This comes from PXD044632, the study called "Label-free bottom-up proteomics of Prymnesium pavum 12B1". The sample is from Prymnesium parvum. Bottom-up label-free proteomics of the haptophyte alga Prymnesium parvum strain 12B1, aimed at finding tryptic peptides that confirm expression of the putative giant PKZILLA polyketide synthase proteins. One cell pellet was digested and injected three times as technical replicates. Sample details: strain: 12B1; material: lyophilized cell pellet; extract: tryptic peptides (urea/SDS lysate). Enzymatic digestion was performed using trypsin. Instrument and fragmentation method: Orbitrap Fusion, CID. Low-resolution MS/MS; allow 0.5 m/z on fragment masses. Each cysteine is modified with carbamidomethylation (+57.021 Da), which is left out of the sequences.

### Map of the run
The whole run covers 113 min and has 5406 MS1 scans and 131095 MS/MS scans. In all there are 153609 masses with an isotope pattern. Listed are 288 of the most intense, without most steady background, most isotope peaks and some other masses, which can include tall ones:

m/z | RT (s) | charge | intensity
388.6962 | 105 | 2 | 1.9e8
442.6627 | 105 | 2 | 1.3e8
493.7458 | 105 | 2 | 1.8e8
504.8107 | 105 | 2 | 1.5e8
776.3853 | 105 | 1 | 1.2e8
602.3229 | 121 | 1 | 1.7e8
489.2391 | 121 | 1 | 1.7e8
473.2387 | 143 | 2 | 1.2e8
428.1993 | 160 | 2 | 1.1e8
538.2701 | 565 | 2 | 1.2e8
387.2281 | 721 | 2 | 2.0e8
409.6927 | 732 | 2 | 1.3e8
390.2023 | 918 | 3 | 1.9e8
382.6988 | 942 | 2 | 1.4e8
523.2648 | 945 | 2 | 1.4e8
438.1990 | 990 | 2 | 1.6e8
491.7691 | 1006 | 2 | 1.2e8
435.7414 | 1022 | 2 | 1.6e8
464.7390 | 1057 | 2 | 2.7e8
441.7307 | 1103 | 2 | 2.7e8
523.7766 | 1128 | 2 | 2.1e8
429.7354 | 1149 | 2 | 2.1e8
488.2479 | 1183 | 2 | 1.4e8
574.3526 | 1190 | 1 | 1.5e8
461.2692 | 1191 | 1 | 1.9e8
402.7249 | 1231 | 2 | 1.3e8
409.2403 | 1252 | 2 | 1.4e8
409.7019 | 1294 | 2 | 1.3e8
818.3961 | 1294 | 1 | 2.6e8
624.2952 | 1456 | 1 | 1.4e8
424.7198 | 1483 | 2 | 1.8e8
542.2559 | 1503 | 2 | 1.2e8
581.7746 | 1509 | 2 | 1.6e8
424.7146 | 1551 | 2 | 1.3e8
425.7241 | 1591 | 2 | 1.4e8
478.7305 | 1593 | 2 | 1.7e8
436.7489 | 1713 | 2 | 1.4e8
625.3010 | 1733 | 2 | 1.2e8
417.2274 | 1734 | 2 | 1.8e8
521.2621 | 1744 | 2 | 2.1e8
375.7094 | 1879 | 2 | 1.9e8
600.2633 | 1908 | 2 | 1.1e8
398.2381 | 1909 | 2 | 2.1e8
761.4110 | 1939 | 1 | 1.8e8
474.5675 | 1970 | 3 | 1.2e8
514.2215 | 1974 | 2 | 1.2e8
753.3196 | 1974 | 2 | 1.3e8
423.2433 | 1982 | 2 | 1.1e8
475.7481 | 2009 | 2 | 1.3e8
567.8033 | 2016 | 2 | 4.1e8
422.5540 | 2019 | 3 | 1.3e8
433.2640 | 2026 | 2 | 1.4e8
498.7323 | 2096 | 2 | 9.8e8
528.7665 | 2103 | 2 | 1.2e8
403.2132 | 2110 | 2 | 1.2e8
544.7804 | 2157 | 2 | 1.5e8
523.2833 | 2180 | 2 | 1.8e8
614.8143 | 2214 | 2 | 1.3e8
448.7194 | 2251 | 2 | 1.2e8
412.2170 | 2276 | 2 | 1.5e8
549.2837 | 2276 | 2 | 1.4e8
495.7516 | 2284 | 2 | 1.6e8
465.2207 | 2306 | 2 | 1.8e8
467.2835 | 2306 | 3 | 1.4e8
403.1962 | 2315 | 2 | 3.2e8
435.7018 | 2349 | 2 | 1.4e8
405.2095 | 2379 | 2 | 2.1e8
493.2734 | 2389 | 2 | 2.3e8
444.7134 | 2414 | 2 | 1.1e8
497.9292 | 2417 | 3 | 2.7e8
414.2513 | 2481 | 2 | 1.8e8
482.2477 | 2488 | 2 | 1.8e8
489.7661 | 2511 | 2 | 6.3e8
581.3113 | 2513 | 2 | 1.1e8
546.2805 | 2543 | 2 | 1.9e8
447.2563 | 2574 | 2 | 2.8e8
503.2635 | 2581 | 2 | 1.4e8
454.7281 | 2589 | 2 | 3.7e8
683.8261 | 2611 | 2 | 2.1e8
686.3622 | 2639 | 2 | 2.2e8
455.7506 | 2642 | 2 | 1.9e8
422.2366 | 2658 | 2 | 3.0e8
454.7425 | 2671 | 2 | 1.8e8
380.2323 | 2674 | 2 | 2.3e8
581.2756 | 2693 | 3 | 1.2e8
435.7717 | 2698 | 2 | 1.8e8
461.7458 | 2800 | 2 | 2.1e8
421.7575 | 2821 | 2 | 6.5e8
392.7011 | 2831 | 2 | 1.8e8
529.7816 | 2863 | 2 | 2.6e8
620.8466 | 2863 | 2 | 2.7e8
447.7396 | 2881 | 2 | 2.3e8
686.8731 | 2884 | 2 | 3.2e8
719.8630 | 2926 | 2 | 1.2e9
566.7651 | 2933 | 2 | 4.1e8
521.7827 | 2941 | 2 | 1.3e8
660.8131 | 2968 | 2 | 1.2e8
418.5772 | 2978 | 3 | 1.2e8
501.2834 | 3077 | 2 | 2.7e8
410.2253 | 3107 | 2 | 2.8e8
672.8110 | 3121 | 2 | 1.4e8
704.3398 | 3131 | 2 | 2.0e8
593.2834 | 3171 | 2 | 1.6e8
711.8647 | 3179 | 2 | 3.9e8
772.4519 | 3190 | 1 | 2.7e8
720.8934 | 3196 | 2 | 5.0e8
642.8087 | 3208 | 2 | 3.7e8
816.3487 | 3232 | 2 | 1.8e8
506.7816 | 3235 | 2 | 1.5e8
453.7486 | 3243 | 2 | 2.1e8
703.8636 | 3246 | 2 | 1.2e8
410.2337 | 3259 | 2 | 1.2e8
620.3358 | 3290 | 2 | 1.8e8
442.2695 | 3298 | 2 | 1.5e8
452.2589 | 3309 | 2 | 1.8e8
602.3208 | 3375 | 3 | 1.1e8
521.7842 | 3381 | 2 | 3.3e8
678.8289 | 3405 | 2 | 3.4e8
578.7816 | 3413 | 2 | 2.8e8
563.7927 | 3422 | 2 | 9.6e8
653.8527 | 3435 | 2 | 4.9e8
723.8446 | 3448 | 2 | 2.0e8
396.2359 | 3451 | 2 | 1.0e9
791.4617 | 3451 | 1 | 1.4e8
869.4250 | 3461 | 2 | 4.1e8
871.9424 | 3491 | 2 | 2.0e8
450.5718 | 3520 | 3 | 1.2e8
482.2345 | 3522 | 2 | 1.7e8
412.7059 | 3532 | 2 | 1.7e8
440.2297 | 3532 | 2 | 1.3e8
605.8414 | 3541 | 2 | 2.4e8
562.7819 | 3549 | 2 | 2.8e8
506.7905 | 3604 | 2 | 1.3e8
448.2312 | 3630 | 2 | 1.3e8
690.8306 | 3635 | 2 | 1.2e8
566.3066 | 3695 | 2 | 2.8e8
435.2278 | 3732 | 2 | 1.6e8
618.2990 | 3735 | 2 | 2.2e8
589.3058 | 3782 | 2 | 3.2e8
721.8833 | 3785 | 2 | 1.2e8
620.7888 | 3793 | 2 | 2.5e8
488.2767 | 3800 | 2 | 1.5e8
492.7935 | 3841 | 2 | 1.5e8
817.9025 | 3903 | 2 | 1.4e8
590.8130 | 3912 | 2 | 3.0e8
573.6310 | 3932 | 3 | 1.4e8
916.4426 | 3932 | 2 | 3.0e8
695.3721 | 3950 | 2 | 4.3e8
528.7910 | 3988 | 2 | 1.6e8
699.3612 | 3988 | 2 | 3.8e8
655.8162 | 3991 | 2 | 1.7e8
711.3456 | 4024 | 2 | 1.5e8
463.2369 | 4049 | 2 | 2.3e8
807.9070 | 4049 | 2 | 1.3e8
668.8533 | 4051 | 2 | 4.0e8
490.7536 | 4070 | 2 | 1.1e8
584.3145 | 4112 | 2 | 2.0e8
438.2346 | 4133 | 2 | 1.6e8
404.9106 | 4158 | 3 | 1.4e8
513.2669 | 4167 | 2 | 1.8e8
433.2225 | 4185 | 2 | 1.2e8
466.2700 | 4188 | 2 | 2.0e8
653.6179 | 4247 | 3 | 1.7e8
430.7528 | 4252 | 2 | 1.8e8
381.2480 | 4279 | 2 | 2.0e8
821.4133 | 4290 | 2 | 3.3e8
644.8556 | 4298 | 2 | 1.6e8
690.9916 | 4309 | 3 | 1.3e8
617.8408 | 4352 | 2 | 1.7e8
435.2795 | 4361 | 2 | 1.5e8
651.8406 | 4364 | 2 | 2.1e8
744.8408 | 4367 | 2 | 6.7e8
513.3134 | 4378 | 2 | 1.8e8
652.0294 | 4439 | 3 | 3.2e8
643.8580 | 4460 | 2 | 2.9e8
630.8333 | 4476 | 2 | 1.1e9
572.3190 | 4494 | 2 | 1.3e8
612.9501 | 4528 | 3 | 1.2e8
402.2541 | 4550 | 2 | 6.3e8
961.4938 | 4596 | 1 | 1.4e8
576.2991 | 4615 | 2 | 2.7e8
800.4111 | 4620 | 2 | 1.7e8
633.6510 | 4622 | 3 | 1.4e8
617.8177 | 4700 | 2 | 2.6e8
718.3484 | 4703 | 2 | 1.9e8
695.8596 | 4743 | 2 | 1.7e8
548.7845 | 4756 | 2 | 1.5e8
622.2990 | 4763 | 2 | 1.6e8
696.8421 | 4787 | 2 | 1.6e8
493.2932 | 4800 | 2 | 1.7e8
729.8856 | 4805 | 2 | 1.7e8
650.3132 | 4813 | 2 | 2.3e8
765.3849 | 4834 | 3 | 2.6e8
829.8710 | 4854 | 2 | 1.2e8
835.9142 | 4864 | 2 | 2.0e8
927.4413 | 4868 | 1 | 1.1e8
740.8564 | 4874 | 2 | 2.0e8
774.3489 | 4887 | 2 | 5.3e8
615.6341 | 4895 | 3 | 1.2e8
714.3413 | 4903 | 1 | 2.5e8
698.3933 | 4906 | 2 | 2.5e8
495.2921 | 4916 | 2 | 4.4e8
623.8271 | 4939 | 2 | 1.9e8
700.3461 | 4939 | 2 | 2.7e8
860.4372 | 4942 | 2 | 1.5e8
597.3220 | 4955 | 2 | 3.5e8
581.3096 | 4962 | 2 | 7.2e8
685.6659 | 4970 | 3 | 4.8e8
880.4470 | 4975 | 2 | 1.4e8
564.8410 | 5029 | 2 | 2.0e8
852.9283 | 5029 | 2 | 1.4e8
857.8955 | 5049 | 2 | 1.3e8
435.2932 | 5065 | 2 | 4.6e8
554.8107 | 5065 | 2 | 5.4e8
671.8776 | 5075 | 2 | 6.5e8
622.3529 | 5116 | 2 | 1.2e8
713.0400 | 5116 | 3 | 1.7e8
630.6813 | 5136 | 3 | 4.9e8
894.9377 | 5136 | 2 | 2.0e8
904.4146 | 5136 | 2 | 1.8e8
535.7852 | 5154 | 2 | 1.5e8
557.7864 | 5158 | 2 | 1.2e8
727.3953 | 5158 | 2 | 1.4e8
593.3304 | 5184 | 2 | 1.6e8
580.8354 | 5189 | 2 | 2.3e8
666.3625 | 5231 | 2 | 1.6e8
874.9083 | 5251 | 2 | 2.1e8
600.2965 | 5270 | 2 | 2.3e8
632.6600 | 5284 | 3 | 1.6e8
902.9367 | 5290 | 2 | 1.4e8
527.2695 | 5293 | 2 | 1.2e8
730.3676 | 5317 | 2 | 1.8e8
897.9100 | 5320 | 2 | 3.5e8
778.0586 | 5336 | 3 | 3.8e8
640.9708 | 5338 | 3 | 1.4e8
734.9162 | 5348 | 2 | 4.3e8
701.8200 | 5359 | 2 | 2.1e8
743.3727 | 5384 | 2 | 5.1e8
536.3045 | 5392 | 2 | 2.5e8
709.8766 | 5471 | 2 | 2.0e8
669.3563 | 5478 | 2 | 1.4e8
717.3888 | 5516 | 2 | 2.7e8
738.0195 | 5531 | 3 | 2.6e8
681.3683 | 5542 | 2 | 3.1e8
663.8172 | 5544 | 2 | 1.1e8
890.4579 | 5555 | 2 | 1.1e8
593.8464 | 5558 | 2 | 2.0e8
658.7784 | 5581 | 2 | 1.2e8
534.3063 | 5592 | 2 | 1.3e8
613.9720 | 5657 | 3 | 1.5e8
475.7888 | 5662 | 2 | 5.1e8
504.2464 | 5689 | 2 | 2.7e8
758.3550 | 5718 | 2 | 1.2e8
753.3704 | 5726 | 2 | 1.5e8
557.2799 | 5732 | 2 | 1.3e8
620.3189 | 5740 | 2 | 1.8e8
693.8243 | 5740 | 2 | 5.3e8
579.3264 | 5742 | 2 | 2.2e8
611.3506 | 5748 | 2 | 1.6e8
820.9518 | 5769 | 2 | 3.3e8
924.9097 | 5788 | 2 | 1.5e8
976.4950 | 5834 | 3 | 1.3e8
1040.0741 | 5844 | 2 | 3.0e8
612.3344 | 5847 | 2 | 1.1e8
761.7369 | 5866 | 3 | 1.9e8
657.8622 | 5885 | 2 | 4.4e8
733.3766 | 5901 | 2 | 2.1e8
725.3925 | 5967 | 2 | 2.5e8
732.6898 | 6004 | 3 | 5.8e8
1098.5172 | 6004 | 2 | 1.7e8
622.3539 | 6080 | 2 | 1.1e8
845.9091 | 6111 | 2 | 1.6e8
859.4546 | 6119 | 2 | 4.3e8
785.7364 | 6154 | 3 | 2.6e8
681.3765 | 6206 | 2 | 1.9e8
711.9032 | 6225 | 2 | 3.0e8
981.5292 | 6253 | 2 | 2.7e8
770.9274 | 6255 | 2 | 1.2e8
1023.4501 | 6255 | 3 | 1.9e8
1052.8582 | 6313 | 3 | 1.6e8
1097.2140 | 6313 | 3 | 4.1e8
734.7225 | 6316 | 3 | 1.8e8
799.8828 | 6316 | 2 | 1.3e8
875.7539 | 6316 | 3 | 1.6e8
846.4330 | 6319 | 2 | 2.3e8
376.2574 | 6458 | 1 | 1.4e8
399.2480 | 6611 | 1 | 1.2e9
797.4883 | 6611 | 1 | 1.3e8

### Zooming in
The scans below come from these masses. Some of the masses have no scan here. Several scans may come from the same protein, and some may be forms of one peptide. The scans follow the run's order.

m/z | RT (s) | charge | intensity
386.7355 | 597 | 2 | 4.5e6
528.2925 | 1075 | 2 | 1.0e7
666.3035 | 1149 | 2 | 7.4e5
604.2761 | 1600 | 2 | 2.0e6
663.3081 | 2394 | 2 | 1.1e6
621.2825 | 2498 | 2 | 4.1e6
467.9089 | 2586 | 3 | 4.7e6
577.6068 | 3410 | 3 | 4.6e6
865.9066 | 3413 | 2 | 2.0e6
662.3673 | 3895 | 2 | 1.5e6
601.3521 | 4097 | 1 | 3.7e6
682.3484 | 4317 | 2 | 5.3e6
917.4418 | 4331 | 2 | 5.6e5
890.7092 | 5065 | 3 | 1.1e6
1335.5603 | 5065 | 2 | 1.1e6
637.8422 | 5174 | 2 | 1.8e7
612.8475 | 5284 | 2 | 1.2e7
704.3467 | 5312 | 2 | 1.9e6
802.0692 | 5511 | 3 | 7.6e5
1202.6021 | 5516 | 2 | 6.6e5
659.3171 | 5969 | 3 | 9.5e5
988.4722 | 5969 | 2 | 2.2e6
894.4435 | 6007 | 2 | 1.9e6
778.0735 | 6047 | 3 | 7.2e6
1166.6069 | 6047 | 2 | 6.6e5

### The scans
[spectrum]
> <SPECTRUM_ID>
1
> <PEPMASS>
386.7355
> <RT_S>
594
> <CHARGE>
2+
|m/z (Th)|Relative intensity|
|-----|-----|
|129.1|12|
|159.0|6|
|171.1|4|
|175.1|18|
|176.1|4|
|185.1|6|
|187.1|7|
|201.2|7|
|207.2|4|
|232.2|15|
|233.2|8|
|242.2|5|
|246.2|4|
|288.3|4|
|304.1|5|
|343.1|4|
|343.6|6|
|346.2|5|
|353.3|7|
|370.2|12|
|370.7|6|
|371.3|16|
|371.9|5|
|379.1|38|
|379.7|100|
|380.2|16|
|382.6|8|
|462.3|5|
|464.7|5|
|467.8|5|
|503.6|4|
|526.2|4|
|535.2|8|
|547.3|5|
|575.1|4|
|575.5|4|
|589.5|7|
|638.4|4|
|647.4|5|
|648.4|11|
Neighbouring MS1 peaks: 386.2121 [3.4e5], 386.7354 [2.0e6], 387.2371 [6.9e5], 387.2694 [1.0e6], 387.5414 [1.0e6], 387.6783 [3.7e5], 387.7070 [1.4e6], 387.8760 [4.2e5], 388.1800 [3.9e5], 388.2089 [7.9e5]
Rank 1: none found

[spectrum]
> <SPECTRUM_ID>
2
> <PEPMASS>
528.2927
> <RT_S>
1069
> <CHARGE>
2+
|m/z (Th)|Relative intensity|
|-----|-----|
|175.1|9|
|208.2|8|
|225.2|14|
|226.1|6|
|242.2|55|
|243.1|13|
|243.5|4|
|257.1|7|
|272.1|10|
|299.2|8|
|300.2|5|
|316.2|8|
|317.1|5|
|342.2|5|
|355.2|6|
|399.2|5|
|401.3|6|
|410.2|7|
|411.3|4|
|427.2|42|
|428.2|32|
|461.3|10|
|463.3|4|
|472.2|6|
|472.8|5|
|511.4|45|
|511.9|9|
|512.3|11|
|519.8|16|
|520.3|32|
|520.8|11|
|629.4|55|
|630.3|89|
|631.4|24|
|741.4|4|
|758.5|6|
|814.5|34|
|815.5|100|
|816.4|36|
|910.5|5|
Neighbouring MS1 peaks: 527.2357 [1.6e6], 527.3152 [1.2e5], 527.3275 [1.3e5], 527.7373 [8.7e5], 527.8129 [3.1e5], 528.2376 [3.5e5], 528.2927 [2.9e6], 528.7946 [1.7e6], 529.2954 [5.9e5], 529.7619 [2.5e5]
Rank 1: unidentified

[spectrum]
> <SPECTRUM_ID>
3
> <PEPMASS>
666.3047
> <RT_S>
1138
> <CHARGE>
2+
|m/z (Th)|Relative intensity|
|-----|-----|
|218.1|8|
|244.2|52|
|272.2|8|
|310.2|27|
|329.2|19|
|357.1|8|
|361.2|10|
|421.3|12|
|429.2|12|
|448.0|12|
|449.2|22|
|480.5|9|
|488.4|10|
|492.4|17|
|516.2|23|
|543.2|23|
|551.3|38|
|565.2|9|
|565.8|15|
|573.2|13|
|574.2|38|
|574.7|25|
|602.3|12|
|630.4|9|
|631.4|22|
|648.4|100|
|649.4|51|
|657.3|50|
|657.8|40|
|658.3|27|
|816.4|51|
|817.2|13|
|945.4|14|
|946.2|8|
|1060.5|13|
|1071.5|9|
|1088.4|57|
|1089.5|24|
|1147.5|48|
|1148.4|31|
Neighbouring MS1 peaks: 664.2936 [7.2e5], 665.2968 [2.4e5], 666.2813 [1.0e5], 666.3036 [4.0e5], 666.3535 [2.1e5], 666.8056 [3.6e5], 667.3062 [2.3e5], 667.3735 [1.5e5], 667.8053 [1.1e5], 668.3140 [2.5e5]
Rank 1: AISDEGTDNGQPK (prob. 99%)
From: Peptidyl-prolyl cis-trans isomerase (AB1Y20_017400, A0AB34JLM1)
Explained peaks:
  244.2 y2+ or a3+
  272.2 b3+
  429.2 y4+
  516.2 b5+
  543.2 y5+
  565.2 y11-H2O++
  573.2 b6+
  574.2 y11++
  657.3 prec-H2O++
  658.3 y6+
  816.4 y8+
  817.2 y8+ 13C
  945.4 y9+
  946.2 y9+ 13C
  1060.5 y10+
  1071.5 b11-NH3+
  1088.4 b11+
  1089.5 b11+ 13C
  1147.5 y11+
  1148.4 y11+ 13C

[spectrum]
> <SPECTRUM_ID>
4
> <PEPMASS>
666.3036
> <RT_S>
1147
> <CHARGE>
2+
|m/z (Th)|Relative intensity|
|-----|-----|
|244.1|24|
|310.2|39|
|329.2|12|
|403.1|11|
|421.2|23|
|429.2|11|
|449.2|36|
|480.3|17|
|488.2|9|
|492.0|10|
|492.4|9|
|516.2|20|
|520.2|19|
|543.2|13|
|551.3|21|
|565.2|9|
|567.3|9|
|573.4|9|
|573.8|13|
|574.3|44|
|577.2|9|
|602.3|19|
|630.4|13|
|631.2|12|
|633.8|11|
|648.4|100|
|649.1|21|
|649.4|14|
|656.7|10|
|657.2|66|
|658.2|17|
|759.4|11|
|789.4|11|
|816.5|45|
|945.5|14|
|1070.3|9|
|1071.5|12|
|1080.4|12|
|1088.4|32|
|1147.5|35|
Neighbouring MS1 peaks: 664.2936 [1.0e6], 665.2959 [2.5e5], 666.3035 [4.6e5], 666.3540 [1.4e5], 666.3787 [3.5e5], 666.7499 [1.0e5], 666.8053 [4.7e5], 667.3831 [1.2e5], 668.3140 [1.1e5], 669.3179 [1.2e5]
Same precursor as scan 3 and at about the same time. Recurring here: scan 3's b11+, y4+, y5+, y6+, y8+, y9+, y11+ and y11++.
Rank 1: AISDEGTDNGQPK (prob. 99%)
From: Peptidyl-prolyl cis-trans isomerase (AB1Y20_017400, A0AB34JLM1)
Explained peaks:
  244.1 y2+ or a3+
  429.2 y4+
  488.2 a5+
  516.2 b5+
  543.2 y5+
  565.2 y11-H2O++
  573.4 b6+
  574.3 y11++
  657.2 prec-H2O++
  658.2 y6+
  759.4 y7+
  789.4 b8+
  816.5 y8+
  945.5 y9+
  1070.3 b11-H2O+
  1088.4 b11+
  1147.5 y11+

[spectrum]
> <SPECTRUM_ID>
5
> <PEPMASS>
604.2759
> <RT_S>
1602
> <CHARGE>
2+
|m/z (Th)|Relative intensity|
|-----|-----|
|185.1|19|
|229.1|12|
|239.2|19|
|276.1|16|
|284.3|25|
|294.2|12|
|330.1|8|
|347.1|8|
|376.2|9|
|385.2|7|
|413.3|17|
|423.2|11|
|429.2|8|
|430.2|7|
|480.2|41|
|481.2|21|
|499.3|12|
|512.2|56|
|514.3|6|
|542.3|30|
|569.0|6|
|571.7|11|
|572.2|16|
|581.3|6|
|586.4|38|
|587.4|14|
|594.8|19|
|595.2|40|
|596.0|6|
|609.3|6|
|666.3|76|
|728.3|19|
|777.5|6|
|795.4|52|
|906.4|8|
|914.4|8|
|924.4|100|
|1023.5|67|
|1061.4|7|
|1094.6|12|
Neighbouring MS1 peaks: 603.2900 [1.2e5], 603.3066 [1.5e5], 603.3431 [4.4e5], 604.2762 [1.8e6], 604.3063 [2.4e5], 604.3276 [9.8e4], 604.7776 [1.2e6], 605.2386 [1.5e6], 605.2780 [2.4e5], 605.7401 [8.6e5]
Rank 1: IAVEEGEGEM[+15.9949]K (prob. 99%)
From: rRNA 2'-O-methyltransferase fibrillarin (AB1Y20_006430, A0AB34J2Q3)
Explained peaks:
  185.1 b2+
  276.1 y2-H2O+
  284.3 b3+
  294.2 y2+
  385.2 a4+
  413.3 b4+
  423.2 y3+
  480.2 y4+
  512.2 y9++
  514.3 a5+
  542.3 b5+
  581.3 b6-H2O+
  595.2 prec-H2O++
  609.3 y5+
  666.3 y6+
  728.3 b7+
  795.4 y7+
  906.4 y8-H2O+
  914.4 b9+
  924.4 y8+
  1023.5 y9+
  1061.4 b10+
  1094.6 y10+

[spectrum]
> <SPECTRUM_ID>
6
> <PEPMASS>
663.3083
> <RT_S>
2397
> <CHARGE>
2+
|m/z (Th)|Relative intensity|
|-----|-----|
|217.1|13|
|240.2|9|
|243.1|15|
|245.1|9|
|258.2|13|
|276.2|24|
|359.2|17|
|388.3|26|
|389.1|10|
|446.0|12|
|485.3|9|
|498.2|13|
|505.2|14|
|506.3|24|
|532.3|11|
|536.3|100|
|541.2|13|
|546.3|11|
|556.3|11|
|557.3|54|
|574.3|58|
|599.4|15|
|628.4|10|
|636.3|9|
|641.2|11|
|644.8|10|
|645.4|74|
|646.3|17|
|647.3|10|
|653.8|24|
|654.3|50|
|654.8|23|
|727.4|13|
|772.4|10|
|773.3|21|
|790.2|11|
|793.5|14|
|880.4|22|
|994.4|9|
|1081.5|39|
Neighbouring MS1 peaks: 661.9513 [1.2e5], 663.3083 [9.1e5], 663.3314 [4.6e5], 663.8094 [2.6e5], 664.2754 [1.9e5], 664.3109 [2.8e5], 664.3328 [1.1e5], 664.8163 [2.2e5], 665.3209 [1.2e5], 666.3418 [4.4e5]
Rank 1: MLSNSQEPTYR (prob. 99%)
From: Peptidyl-prolyl cis-trans isomerase (AB1Y20_017400, A0AB34JLM1)
Explained peaks:
  217.1 a2+
  245.1 b2+
  505.2 a5+
  536.3 y4+
  541.2 y9++
  654.3 prec-H2O++
  772.4 b7-H2O+
  773.3 b7-NH3+
  790.2 b7+
  793.5 y6+
  880.4 y7+
  994.4 y8+
  1081.5 y9+

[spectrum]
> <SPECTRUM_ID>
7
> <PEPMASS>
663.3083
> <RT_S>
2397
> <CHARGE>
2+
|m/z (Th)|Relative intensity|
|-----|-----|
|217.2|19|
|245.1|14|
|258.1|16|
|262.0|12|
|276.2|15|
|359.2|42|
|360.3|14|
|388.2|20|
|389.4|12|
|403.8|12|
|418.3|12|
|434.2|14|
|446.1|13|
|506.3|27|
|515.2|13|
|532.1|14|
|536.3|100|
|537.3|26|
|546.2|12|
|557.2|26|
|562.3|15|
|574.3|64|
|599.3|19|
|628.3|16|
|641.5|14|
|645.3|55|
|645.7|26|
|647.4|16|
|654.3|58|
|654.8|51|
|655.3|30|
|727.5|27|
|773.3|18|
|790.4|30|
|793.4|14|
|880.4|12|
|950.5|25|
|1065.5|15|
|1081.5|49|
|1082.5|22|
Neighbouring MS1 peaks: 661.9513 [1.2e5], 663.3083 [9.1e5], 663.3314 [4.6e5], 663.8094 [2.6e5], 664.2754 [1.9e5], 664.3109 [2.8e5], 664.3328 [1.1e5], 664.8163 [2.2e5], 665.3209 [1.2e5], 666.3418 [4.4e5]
Same precursor as scan 6 and at about the same time. Shared peaks include scan 6's b2+, b7+, y4+, y6+, y7+ and y9+.
Rank 1: MLSNSQEPTYR (prob. 90%)
From: Peptidyl-prolyl cis-trans isomerase (AB1Y20_017400, A0AB34JLM1)
Explained peaks:
  217.2 a2+
  245.1 b2+
  418.3 a4+
  446.1 b4+
  515.2 b5-H2O+
  536.3 y4+
  537.3 y4+ 13C
  647.4 y5-H2O+
  654.3 prec-H2O++
  773.3 b7-NH3+
  790.4 b7+
  793.4 y6+
  880.4 y7+
  1081.5 y9+
  1082.5 y9+ 13C

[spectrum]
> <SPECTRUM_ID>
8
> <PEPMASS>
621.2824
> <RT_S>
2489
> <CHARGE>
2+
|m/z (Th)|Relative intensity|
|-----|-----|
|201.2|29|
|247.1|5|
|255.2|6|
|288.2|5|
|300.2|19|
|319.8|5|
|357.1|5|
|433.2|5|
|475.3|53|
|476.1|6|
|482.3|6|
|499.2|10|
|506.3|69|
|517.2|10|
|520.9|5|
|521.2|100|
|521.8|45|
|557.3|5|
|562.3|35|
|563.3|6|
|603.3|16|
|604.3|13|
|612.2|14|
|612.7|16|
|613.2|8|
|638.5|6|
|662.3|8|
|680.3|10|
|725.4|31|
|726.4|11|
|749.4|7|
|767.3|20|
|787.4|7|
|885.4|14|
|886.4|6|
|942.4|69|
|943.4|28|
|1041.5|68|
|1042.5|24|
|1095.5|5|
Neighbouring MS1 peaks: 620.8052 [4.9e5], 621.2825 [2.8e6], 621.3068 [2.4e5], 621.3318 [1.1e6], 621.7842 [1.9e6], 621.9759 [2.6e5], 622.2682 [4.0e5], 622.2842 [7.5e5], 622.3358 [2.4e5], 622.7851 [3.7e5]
Rank 1: TVVGCYSPCAK (prob. 99%)
From: Cellulase (AB1Y20_019699, A0AB34JRP6)
Explained peaks:
  201.2 b2+
  300.2 b3+
  475.3 y4+
  499.2 b5-H2O+
  517.2 b5+
  521.2 y9++
  562.3 y5+
  563.3 y5+ 13C
  612.2 prec-H2O++
  662.3 b6-H2O+
  680.3 b6+
  725.4 y6+
  726.4 y6+ 13C
  749.4 b7-H2O+
  767.3 b7+
  885.4 y7+
  886.4 y7+ 13C
  942.4 y8+
  943.4 y8+ 13C
  1041.5 y9+
  1042.5 y9+ 13C
  1095.5 b10+

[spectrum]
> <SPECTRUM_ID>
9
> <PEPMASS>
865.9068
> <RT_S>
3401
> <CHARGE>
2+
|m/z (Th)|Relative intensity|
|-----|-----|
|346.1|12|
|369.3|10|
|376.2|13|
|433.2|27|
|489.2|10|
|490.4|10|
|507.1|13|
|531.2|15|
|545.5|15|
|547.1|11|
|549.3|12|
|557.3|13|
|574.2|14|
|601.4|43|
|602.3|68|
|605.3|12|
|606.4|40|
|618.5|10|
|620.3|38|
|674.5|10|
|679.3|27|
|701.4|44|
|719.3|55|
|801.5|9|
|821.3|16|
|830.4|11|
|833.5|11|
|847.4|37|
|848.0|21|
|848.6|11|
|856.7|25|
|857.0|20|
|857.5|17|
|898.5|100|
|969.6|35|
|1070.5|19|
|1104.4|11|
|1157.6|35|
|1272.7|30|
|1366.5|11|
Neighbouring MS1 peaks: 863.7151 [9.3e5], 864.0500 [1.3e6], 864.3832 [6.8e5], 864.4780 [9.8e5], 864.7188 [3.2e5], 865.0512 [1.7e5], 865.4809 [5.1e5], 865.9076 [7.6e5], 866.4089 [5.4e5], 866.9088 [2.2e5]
Rank 1: ANCIDSTAPAEHVFAK (prob. 99%)
From: rRNA 2'-O-methyltransferase fibrillarin (AB1Y20_006430, A0AB34J2Q3)
Explained peaks:
  346.1 b3+
  557.3 b5-NH3+
  574.2 b5+
  601.4 y5+
  801.5 y7+
  830.4 y15++
  833.5 b8+
  856.7 prec-H2O++
  898.5 y8+
  969.6 y9+
  1070.5 y10+
  1157.6 y11+
  1272.7 y12+
  1366.5 b13+

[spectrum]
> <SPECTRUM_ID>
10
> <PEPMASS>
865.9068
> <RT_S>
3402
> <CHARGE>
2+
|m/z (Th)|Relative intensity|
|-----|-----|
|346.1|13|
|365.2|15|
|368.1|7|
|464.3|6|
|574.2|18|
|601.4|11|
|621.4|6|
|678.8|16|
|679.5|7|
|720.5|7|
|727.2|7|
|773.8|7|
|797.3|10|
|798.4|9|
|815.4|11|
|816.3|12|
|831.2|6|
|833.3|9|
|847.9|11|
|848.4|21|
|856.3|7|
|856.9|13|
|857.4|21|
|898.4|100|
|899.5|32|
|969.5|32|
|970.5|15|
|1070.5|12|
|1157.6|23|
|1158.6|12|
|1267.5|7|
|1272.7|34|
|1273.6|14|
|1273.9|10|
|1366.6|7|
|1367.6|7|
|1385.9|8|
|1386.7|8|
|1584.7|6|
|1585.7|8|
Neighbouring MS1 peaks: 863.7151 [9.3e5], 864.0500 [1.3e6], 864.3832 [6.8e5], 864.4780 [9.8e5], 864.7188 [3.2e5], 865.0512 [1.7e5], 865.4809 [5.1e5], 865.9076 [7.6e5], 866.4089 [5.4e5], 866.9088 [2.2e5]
The same precursor as scan 9 and at about the same time. Recurring here: that scan's b8+, b13+, y5+, y8+, y9+, y10+, y11+ and y12+.
Rank 1: ANCIDSTAPAEHVFAK (prob. 99%)
From: rRNA 2'-O-methyltransferase fibrillarin (AB1Y20_006430, A0AB34J2Q3)
Explained peaks:
  346.1 b3+
  365.2 y3+
  464.3 y4+
  574.2 b5+
  601.4 y5+
  815.4 b8-H2O+
  816.3 b8-NH3+
  833.3 b8+
  856.9 prec-H2O++
  898.4 y8+
  899.5 y8+ 13C
  969.5 y9+
  970.5 y9+ 13C
  1070.5 y10+
  1157.6 y11+
  1158.6 y11+ 13C
  1267.5 b12+
  1272.7 y12+
  1273.6 y12+ 13C
  1366.6 b13+
  1367.6 y13-H2O+
  1385.9 y13+
  1386.7 y13+ 13C
  1584.7 b15+

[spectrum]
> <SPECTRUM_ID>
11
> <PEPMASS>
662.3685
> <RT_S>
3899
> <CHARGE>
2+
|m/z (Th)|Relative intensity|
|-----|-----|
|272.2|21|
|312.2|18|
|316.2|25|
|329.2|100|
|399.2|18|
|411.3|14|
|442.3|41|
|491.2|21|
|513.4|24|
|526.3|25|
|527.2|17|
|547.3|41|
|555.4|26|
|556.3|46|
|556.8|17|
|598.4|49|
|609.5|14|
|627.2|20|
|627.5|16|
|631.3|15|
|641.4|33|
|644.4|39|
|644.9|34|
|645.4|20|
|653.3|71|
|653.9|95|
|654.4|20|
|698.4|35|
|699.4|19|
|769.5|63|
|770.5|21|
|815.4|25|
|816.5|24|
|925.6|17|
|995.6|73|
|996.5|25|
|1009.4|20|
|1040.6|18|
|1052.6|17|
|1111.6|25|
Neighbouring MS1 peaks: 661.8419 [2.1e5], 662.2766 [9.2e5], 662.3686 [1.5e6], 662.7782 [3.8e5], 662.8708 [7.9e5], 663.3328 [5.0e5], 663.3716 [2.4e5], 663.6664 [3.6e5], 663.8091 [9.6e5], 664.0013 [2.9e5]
Rank 1: LVADGVQQALGPR (prob. 99%)
From: Ketosynthase family 3 (KS3) domain-containing protein (AB1Y20_017512, A0AB34JKG8)
Explained peaks:
  272.2 y2+
  312.2 y3-NH3+
  329.2 y3+
  399.2 b4+
  442.3 y4+
  513.4 y5+
  555.4 b6+
  556.3 y11++
  641.4 y6+
  653.3 prec-H2O++
  769.5 y7+
  770.5 y7+ 13C
  925.6 y9+
  995.6 b10+
  996.5 b10+ 13C
  1040.6 y10+
  1052.6 b11+
  1111.6 y11+

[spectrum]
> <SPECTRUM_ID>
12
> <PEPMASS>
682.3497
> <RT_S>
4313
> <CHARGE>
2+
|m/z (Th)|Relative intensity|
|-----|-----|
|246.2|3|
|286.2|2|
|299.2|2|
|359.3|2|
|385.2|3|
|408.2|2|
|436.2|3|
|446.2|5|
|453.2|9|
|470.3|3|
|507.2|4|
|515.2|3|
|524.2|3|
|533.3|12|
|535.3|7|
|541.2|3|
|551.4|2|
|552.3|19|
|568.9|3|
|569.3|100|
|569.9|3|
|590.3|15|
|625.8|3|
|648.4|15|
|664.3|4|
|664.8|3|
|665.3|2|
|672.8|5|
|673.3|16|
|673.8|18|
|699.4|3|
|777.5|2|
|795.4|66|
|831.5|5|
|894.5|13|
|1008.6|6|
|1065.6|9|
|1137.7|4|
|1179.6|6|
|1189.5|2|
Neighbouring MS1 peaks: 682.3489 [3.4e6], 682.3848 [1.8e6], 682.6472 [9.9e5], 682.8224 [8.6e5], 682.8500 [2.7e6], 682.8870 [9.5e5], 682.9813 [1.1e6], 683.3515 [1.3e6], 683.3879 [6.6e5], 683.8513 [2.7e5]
Rank 1: LANGNVFDSSLAR (prob. 99%)
From: peptidylprolyl isomerase (AB1Y20_005190, A0AB34J3K9)
Explained peaks:
  246.2 y2+
  299.2 b3+
  359.3 y3+
  446.2 y4+
  453.2 b5-NH3+
  470.3 b5+
  515.2 y5-H2O+
  533.3 y5+
  551.4 b6-H2O+
  552.3 b6-NH3+
  569.3 b6+
  590.3 y11++
  625.8 y12++
  648.4 y6+
  673.3 prec-H2O++
  699.4 b7-NH3+
  777.5 y7-H2O+
  795.4 y7+
  831.5 b8+
  894.5 y8+
  1008.6 y9+
  1065.6 y10+
  1179.6 y11+
  1189.5 b12+

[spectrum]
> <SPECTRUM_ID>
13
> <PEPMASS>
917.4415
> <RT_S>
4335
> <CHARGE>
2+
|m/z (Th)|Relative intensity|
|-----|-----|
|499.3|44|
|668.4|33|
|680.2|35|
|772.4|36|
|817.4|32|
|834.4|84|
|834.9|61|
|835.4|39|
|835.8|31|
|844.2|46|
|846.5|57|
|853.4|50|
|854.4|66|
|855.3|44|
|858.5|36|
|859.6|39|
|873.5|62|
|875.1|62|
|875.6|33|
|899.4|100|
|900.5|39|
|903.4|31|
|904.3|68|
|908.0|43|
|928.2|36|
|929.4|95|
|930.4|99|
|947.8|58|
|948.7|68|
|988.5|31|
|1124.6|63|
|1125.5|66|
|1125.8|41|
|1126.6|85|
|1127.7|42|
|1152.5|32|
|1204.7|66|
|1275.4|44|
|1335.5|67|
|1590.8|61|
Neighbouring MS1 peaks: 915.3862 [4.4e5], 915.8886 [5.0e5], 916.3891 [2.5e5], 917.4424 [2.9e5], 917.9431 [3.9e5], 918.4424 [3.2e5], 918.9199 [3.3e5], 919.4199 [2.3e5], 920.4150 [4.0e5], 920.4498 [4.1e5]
Rank 1: VQFALASESESADPSAPK (prob. 90%)
From: FH2 domain-containing protein (AB1Y20_021550, A0AB34JK53)
Explained peaks:
  499.3 y5+
  772.4 y8+
  846.5 b8+
  988.5 y10+
  1204.7 y12+
  1275.4 y13+
  1335.5 b13+
  1590.8 b16+

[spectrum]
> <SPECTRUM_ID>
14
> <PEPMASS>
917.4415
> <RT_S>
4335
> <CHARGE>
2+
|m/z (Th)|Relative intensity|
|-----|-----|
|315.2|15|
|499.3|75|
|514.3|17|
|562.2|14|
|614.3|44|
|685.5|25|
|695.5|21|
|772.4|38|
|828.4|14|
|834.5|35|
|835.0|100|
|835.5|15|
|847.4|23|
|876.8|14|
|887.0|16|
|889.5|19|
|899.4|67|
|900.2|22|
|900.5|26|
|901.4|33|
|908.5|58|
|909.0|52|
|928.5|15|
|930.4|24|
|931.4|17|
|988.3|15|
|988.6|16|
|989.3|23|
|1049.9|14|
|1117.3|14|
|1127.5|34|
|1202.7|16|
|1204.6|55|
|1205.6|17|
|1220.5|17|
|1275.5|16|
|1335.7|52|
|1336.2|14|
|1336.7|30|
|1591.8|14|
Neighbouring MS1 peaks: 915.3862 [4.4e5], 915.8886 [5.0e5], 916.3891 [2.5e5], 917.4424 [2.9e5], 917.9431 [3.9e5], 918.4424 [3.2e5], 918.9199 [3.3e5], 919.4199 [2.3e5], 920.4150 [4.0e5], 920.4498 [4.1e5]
Same precursor as scan 13 and at about the same time. The peaks in common include that scan's b13+, y5+, y8+, y10+, y12+ and y13+.
Rank 1: VQFALASESESADPSAPK (prob. 99%)
From: FH2 domain-containing protein (AB1Y20_021550, A0AB34JK53)
Explained peaks:
  315.2 y3+
  499.3 y5+
  614.3 y6+
  685.5 y7+
  772.4 y8+
  828.4 b8-H2O+
  901.4 y9+
  908.5 prec-H2O++
  988.6 y10+
  1202.7 b12-H2O+
  1204.6 y12+
  1205.6 y12+ 13C
  1220.5 b12+
  1275.5 y13+
  1335.7 b13+

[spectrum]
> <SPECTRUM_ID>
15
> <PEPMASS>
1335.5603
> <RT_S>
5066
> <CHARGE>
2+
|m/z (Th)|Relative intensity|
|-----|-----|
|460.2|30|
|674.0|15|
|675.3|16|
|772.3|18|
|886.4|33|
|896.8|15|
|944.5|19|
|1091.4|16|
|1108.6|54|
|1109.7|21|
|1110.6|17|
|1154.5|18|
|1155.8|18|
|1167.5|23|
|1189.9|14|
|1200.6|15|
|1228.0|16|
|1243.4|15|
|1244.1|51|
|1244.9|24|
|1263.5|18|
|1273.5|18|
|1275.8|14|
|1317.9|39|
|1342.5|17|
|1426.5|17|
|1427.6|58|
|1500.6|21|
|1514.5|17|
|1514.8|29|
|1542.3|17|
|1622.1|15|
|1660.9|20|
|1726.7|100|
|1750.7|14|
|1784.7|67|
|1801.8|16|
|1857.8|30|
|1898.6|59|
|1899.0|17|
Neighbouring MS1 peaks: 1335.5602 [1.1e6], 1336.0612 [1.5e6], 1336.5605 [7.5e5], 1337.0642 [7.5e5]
Rank 1: FEATFGCMPDSPNCAVNPSQPSEK (prob. 90%)
From: Cellulase (AB1Y20_019699, A0AB34JRP6)
Explained peaks:
  460.2 y4+
  675.3 y6+
  772.3 y7+
  886.4 y8+
  944.5 b8+
  1243.4 b11+
  1426.5 a13+
  1427.6 y13+
  1514.8 y14+
  1726.7 y16+
  1784.7 b16+
  1857.8 y17+
  1898.6 b17+

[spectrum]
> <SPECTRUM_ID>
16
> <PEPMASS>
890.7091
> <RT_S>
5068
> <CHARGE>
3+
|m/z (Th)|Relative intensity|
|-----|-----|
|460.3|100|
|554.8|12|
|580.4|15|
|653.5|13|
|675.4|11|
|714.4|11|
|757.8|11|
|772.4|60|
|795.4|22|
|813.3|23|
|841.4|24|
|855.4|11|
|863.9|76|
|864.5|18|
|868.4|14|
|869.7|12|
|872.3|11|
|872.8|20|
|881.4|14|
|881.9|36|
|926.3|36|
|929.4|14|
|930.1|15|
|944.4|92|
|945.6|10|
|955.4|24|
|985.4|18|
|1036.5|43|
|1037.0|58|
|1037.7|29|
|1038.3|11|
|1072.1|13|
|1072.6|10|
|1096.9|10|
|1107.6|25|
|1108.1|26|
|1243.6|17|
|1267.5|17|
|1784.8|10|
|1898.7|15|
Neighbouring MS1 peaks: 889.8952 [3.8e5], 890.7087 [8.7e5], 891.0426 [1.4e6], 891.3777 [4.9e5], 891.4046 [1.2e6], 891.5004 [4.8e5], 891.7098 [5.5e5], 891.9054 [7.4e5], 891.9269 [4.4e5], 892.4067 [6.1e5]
Same neutral mass as scan 15, at another charge and at about the same time. Shared peaks include scan 15's b8+, b11+, b16+, b17+, y4+, y6+ and y7+.
Rank 1: FEATFGCMPDSPNCAVNPSQPSEK (prob. 90%)
From: Cellulase (AB1Y20_019699, A0AB34JRP6)
Explained peaks:
  460.3 y4+
  675.4 y6+
  714.4 y13++
  757.8 y14++
  772.4 y7+
  795.4 b7-H2O+
  813.3 b7+
  863.9 y16++
  868.4 y8-H2O+
  926.3 b8-H2O+
  929.4 y17++
  944.4 b8+
  985.4 y9+
  1038.3 y19++
  1096.9 b20-H2O++
  1243.6 b11+
  1784.8 b16+
  1898.7 b17+

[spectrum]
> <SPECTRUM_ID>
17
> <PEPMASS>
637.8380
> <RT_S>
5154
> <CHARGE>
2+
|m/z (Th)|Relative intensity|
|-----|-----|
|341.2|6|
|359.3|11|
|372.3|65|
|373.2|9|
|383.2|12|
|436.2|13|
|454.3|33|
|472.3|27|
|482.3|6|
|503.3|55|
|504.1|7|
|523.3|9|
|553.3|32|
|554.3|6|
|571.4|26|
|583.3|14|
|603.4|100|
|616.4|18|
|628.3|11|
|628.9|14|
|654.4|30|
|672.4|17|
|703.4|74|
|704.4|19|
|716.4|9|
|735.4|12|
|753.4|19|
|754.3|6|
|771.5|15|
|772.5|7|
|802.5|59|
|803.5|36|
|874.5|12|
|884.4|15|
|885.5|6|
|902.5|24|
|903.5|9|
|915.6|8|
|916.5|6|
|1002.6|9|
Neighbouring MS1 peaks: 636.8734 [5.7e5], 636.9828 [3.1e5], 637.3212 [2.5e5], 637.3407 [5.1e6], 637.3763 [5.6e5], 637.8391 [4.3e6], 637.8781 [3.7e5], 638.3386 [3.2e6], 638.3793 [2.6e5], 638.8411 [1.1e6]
Rank 1: EAASLVSLMPGAK as its M+1 isotope (prob. 90%)
From: superoxide dismutase (AB1Y20_003092, A0AB34JCU8)
Explained peaks:
  341.2 b4-H2O+
  359.3 b4+
  372.3 y4+
  373.2 y4+ 13C
  454.3 b5-H2O+
  472.3 b5+
  503.3 y5+
  504.1 y5+ 13C
  553.3 b6-H2O+
  571.4 b6+
  616.4 y6+
  628.3 prec-H2O++
  703.4 y7+
  704.4 y7+ 13C
  753.4 b8-H2O+
  754.3 b8-H2O+ 13C
  771.5 b8+
  772.5 b8+ 13C
  802.5 y8+
  803.5 y8+ 13C
  874.5 a9+
  884.4 b9-H2O+
  902.5 b9+
  903.5 b9+ 13C
  915.6 y9+
  916.5 y9+ 13C
  1002.6 y10+

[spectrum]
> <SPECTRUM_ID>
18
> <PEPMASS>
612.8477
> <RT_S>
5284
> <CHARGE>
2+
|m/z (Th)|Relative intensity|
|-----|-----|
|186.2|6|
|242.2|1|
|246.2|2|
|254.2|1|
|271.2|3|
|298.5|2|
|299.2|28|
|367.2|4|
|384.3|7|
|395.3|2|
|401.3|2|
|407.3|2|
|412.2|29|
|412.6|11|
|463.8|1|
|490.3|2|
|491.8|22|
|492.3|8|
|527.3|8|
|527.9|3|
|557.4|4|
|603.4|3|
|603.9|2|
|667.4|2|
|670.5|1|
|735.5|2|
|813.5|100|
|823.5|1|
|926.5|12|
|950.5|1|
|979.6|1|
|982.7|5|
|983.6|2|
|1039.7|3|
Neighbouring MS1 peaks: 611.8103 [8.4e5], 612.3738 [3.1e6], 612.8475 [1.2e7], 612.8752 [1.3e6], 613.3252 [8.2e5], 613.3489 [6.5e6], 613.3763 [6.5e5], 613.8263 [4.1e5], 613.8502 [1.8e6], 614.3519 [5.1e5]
Rank 1: ANIIPIIEDAR (prob. 99%)
From: rRNA 2'-O-methyltransferase fibrillarin (AB1Y20_006430, A0AB34J2Q3)
Explained peaks:
  186.2 b2+
  246.2 y2+
  271.2 a3+
  299.2 b3+
  384.3 a4+
  395.3 b4-NH3+
  412.2 b4+
  490.3 y4+
  492.3 b5-NH3+
  603.4 y5+
  603.9 prec-H2O++
  735.5 b7+
  813.5 y7+
  926.5 y8+
  979.6 b9+
  1039.7 y9+

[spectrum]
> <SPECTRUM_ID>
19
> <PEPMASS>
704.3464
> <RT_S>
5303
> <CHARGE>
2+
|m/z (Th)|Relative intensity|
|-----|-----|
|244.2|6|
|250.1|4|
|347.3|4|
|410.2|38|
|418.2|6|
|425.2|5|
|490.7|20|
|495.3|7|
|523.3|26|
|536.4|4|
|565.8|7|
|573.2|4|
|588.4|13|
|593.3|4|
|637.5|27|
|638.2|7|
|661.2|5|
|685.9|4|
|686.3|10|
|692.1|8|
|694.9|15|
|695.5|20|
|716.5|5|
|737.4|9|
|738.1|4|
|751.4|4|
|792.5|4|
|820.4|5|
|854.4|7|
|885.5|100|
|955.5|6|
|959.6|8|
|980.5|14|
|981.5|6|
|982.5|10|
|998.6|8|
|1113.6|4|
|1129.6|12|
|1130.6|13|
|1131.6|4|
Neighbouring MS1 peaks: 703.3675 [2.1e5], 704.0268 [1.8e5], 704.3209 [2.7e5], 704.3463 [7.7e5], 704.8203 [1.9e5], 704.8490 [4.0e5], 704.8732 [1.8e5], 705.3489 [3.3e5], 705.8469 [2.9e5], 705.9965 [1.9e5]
Rank 1: DFM[+15.9949]IPAEGLAATR (prob. 99%)
From: Cellulase (AB1Y20_019699, A0AB34JRP6)
Explained peaks:
  347.3 y3+
  410.2 b3+
  418.2 y4+
  490.7 y10-H2O++
  495.3 a4+
  523.3 b4+
  588.4 y6+
  695.5 prec-H2O++
  792.5 a7+
  820.4 b7+
  885.5 y9+
  980.5 y10-H2O+
  998.6 y10+

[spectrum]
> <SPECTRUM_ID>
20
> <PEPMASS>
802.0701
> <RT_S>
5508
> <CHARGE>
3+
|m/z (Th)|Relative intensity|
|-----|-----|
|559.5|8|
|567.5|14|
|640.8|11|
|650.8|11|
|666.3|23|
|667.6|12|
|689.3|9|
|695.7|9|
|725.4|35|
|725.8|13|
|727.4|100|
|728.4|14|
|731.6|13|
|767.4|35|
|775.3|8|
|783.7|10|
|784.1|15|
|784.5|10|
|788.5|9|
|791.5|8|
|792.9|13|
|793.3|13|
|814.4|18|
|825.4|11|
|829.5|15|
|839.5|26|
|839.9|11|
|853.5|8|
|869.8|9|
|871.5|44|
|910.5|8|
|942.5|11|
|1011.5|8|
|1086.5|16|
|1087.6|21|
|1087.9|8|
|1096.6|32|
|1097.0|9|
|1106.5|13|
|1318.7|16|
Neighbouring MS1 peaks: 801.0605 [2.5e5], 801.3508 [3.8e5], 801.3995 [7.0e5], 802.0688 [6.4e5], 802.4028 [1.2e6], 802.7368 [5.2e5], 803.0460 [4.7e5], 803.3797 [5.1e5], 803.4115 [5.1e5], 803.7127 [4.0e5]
Rank 1: VLPSGLVYCETVSGAGSPPGLESK (prob. 90%)
From: peptidylprolyl isomerase (AB1Y20_005190, A0AB34J3K9)
Explained peaks:
  567.5 b6+
  650.8 b12-H2O++
  666.3 b7+
  727.4 y7+
  728.4 y7+ 13C
  767.4 b15++
  788.5 y16++
  814.4 y8+
  829.5 b8+
  839.5 b17++
  853.5 y9-H2O+
  869.8 y17++
  871.5 y9+
  910.5 y18-H2O++
  942.5 y10+
  1086.5 y12+
  1087.6 y22-H2O++
  1096.6 y22++
  1318.7 b12+

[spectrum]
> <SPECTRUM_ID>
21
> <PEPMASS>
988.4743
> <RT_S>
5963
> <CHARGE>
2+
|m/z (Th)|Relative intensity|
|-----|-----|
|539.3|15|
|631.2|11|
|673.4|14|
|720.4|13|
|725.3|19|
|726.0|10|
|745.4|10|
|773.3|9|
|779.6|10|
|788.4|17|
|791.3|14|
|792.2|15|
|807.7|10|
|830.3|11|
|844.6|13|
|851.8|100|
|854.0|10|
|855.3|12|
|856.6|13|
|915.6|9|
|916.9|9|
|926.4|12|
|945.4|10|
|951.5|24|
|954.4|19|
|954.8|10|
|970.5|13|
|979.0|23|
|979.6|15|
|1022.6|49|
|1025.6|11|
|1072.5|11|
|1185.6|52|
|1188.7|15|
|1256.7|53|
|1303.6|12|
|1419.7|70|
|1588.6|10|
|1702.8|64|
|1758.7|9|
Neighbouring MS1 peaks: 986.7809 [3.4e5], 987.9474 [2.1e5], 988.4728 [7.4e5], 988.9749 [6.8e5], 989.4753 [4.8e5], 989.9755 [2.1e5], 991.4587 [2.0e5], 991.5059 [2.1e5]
Rank 1: LCPSVYAYAYDDGIGLAK (prob. 99%)
From: Cellulase (AB1Y20_019699, A0AB34JRP6)
Explained peaks:
  539.3 b5-H2O+
  673.4 y7+
  720.4 b6+
  773.3 b7-H2O+
  788.4 y8+
  791.3 b7+
  851.8 y16++
  926.4 a8+
  951.5 y9+
  954.4 b8+
  979.6 prec-H2O++
  1022.6 y10+
  1025.6 b9+
  1185.6 y11+
  1188.7 b10+
  1256.7 y12+
  1303.6 b11+
  1419.7 y13+
  1588.6 b14+
  1702.8 y16+
  1758.7 b16+

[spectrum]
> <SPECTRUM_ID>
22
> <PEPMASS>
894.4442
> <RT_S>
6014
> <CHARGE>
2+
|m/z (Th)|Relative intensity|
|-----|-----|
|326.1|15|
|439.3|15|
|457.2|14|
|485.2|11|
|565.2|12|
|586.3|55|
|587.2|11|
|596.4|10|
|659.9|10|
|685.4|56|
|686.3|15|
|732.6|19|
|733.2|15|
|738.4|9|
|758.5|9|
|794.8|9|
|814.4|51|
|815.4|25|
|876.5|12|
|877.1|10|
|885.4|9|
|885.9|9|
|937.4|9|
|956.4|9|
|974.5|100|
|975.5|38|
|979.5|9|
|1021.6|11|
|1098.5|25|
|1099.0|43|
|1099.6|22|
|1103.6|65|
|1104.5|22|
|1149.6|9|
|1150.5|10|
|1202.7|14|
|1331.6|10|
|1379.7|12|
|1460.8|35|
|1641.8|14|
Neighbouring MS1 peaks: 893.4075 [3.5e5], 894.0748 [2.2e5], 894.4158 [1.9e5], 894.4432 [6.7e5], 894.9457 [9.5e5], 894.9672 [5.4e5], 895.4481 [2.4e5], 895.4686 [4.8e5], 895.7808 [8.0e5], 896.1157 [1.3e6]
Rank 1: [+27.9949]-TITLEVEPSDSIDNVK (prob. 40%)
From: rRNA 2'-O-methyltransferase fibrillarin (AB1Y20_006430, A0AB34J2Q3), if the peptide is right
Explained peaks:
  326.1 b3-H2O+
  439.3 b4-H2O+
  457.2 b4+
  586.3 b5+
  587.2 b5+ 13C
  685.4 b6+
  686.3 b6+ 13C
  814.4 b7+
  815.4 b7+ 13C
  885.4 prec-H2O++
  956.4 y9-H2O+
  974.5 y9+
  975.5 y9+ 13C
  1103.6 y10+
  1104.5 y10+ 13C
  1202.7 y11+
  1331.6 y12+
  1641.8 b15+

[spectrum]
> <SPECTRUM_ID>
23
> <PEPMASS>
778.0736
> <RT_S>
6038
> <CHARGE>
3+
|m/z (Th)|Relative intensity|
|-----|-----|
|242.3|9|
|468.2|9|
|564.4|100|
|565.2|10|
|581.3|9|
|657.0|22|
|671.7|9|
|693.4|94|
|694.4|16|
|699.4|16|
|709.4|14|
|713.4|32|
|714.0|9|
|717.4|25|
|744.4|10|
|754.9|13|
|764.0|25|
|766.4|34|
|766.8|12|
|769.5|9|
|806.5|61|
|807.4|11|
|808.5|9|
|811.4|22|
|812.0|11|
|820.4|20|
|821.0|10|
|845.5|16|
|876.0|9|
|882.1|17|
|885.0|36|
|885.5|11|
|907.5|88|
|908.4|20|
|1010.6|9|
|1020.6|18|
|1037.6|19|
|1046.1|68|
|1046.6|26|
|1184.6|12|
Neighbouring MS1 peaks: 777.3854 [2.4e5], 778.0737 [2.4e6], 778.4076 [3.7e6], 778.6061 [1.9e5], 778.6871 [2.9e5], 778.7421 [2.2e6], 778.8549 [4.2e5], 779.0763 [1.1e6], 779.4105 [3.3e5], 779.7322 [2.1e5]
Rank 1: LQAEQFKPLEQLTLEPYER (prob. 99%)
From: rRNA 2'-O-methyltransferase fibrillarin (AB1Y20_006430, A0AB34J2Q3)
Explained peaks:
  242.3 b2+
  564.4 y4+
  565.2 y4+ 13C
  657.0 b11++
  693.4 y5+
  694.4 y5+ 13C
  699.4 b6-H2O+
  713.4 b12++
  717.4 b6+
  744.4 y12++
  754.9 b13-H2O++
  764.0 b13++
  806.5 y6+
  807.4 y6+ 13C
  811.4 b14-H2O++
  820.4 b14++
  845.5 b7+
  876.0 b15-H2O++
  882.1 y14++
  885.0 b15++
  907.5 y7+
  908.4 y7+ 13C
  1010.6 y16++
  1020.6 y8+
  1046.1 y17++
  1184.6 b10+

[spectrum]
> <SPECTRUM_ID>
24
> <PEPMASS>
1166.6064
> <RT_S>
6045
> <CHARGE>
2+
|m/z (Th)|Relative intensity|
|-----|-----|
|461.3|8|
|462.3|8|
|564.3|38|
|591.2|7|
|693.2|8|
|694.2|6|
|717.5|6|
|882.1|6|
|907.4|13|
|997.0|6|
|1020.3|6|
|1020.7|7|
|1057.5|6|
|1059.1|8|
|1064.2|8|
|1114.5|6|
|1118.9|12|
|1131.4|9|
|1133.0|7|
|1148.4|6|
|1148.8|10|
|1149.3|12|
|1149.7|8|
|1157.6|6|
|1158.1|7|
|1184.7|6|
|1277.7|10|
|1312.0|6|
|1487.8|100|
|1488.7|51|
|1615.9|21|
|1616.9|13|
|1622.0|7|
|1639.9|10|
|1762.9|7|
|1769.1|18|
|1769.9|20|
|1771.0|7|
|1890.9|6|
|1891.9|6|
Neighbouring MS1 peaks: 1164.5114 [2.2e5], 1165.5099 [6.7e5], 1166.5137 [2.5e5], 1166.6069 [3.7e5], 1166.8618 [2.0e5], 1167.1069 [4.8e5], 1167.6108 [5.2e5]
Same neutral mass as scan 23, in a different charge state and at about the same time. The peaks in common include scan 23's b6+, b10+, y4+, y5+, y7+, y8+ and y14++.
Rank 1: LQAEQFKPLEQLTLEPYER (prob. 99%)
From: rRNA 2'-O-methyltransferase fibrillarin (AB1Y20_006430, A0AB34J2Q3)
Explained peaks:
  564.3 y4+
  693.2 y5+
  717.5 b6+
  882.1 y14++
  907.4 y7+
  1020.7 y8+
  1148.8 y9+
  1157.6 prec-H2O++
  1184.7 b10+
  1277.7 y10+
  1487.8 y12+
  1488.7 y12+ 13C
  1615.9 y13+
  1616.9 y13+ 13C
  1622.0 b14-H2O+
  1639.9 b14+
  1762.9 y14+
  1769.1 b15+
  1769.9 b15+ 13C
  1890.9 y15+
  1891.9 y15+ 13C

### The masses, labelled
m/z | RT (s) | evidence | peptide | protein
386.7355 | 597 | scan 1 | unlabelled | -
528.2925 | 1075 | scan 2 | unlabelled | -
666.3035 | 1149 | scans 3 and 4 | AISDEGTDNGQPK | Peptidyl-prolyl cis-trans isomerase (A0AB34JLM1)
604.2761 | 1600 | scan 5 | IAVEEGEGEM[+15.9949]K | rRNA 2'-O-methyltransferase fibrillarin (A0AB34J2Q3)
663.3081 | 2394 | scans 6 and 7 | MLSNSQEPTYR | Peptidyl-prolyl cis-trans isomerase (A0AB34JLM1)
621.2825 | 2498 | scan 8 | TVVGCYSPCAK | Cellulase (A0AB34JRP6)
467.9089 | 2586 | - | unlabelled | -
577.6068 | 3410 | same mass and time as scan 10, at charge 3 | ANCIDSTAPAEHVFAK | rRNA 2'-O-methyltransferase fibrillarin (A0AB34J2Q3)
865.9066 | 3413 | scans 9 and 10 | ANCIDSTAPAEHVFAK | rRNA 2'-O-methyltransferase fibrillarin (A0AB34J2Q3)
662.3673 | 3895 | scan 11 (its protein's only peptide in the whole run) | LVADGVQQALGPR | Ketosynthase family 3 (KS3) domain-containing protein (A0AB34JKG8) (rests on one peptide)
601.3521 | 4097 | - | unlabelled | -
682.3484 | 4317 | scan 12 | LANGNVFDSSLAR | peptidylprolyl isomerase (A0AB34J3K9)
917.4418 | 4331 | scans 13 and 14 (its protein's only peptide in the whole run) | VQFALASESESADPSAPK | FH2 domain-containing protein (A0AB34JK53) (rests on one peptide)
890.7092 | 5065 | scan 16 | FEATFGCMPDSPNCAVNPSQPSEK | Cellulase (A0AB34JRP6)
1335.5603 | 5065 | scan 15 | FEATFGCMPDSPNCAVNPSQPSEK | Cellulase (A0AB34JRP6)
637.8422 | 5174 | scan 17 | EAASLVSLMPGAK as its M+1 isotope | superoxide dismutase (A0AB34JCU8)
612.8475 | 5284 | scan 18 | ANIIPIIEDAR | rRNA 2'-O-methyltransferase fibrillarin (A0AB34J2Q3)
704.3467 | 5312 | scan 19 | DFM[+15.9949]IPAEGLAATR | Cellulase (A0AB34JRP6)
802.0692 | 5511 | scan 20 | VLPSGLVYCETVSGAGSPPGLESK | peptidylprolyl isomerase (A0AB34J3K9)
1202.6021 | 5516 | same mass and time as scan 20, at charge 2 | VLPSGLVYCETVSGAGSPPGLESK | peptidylprolyl isomerase (A0AB34J3K9)
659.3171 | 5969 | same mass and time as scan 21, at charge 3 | LCPSVYAYAYDDGIGLAK | Cellulase (A0AB34JRP6)
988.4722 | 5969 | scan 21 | LCPSVYAYAYDDGIGLAK | Cellulase (A0AB34JRP6)
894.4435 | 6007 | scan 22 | [+27.9949]-TITLEVEPSDSIDNVK (only a guess) | rRNA 2'-O-methyltransferase fibrillarin (A0AB34J2Q3), if the peptide is right
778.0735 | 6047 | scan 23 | LQAEQFKPLEQLTLEPYER | rRNA 2'-O-methyltransferase fibrillarin (A0AB34J2Q3)
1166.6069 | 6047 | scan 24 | LQAEQFKPLEQLTLEPYER | rRNA 2'-O-methyltransferase fibrillarin (A0AB34J2Q3)

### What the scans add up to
- Scans 3, 4, 6 and 7: 2 peptides of Peptidyl-prolyl cis-trans isomerase (AB1Y20_017400, A0AB34JLM1). These scans cover residues 98-108 and 199-211 of its 265 residues.
- Scans 5, 9, 10, 18, 23 and 24: 4 peptides of rRNA 2'-O-methyltransferase fibrillarin (AB1Y20_006430, A0AB34J2Q3). These scans cover residues 170-180, 259-269, 317-332 and 337-355 of its 373 residues. Scan 22 may belong here too.
- Scans 8, 15, 16, 19 and 21: 4 peptides of Cellulase (AB1Y20_019699, A0AB34JRP6). These scans cover residues 104-116, 155-178, 246-256 and 307-324 of its 339 residues.
- Scans 12 and 20: 2 peptides of peptidylprolyl isomerase (AB1Y20_005190, A0AB34J3K9). These scans cover residues 131-154 and 163-175 of its 247 residues.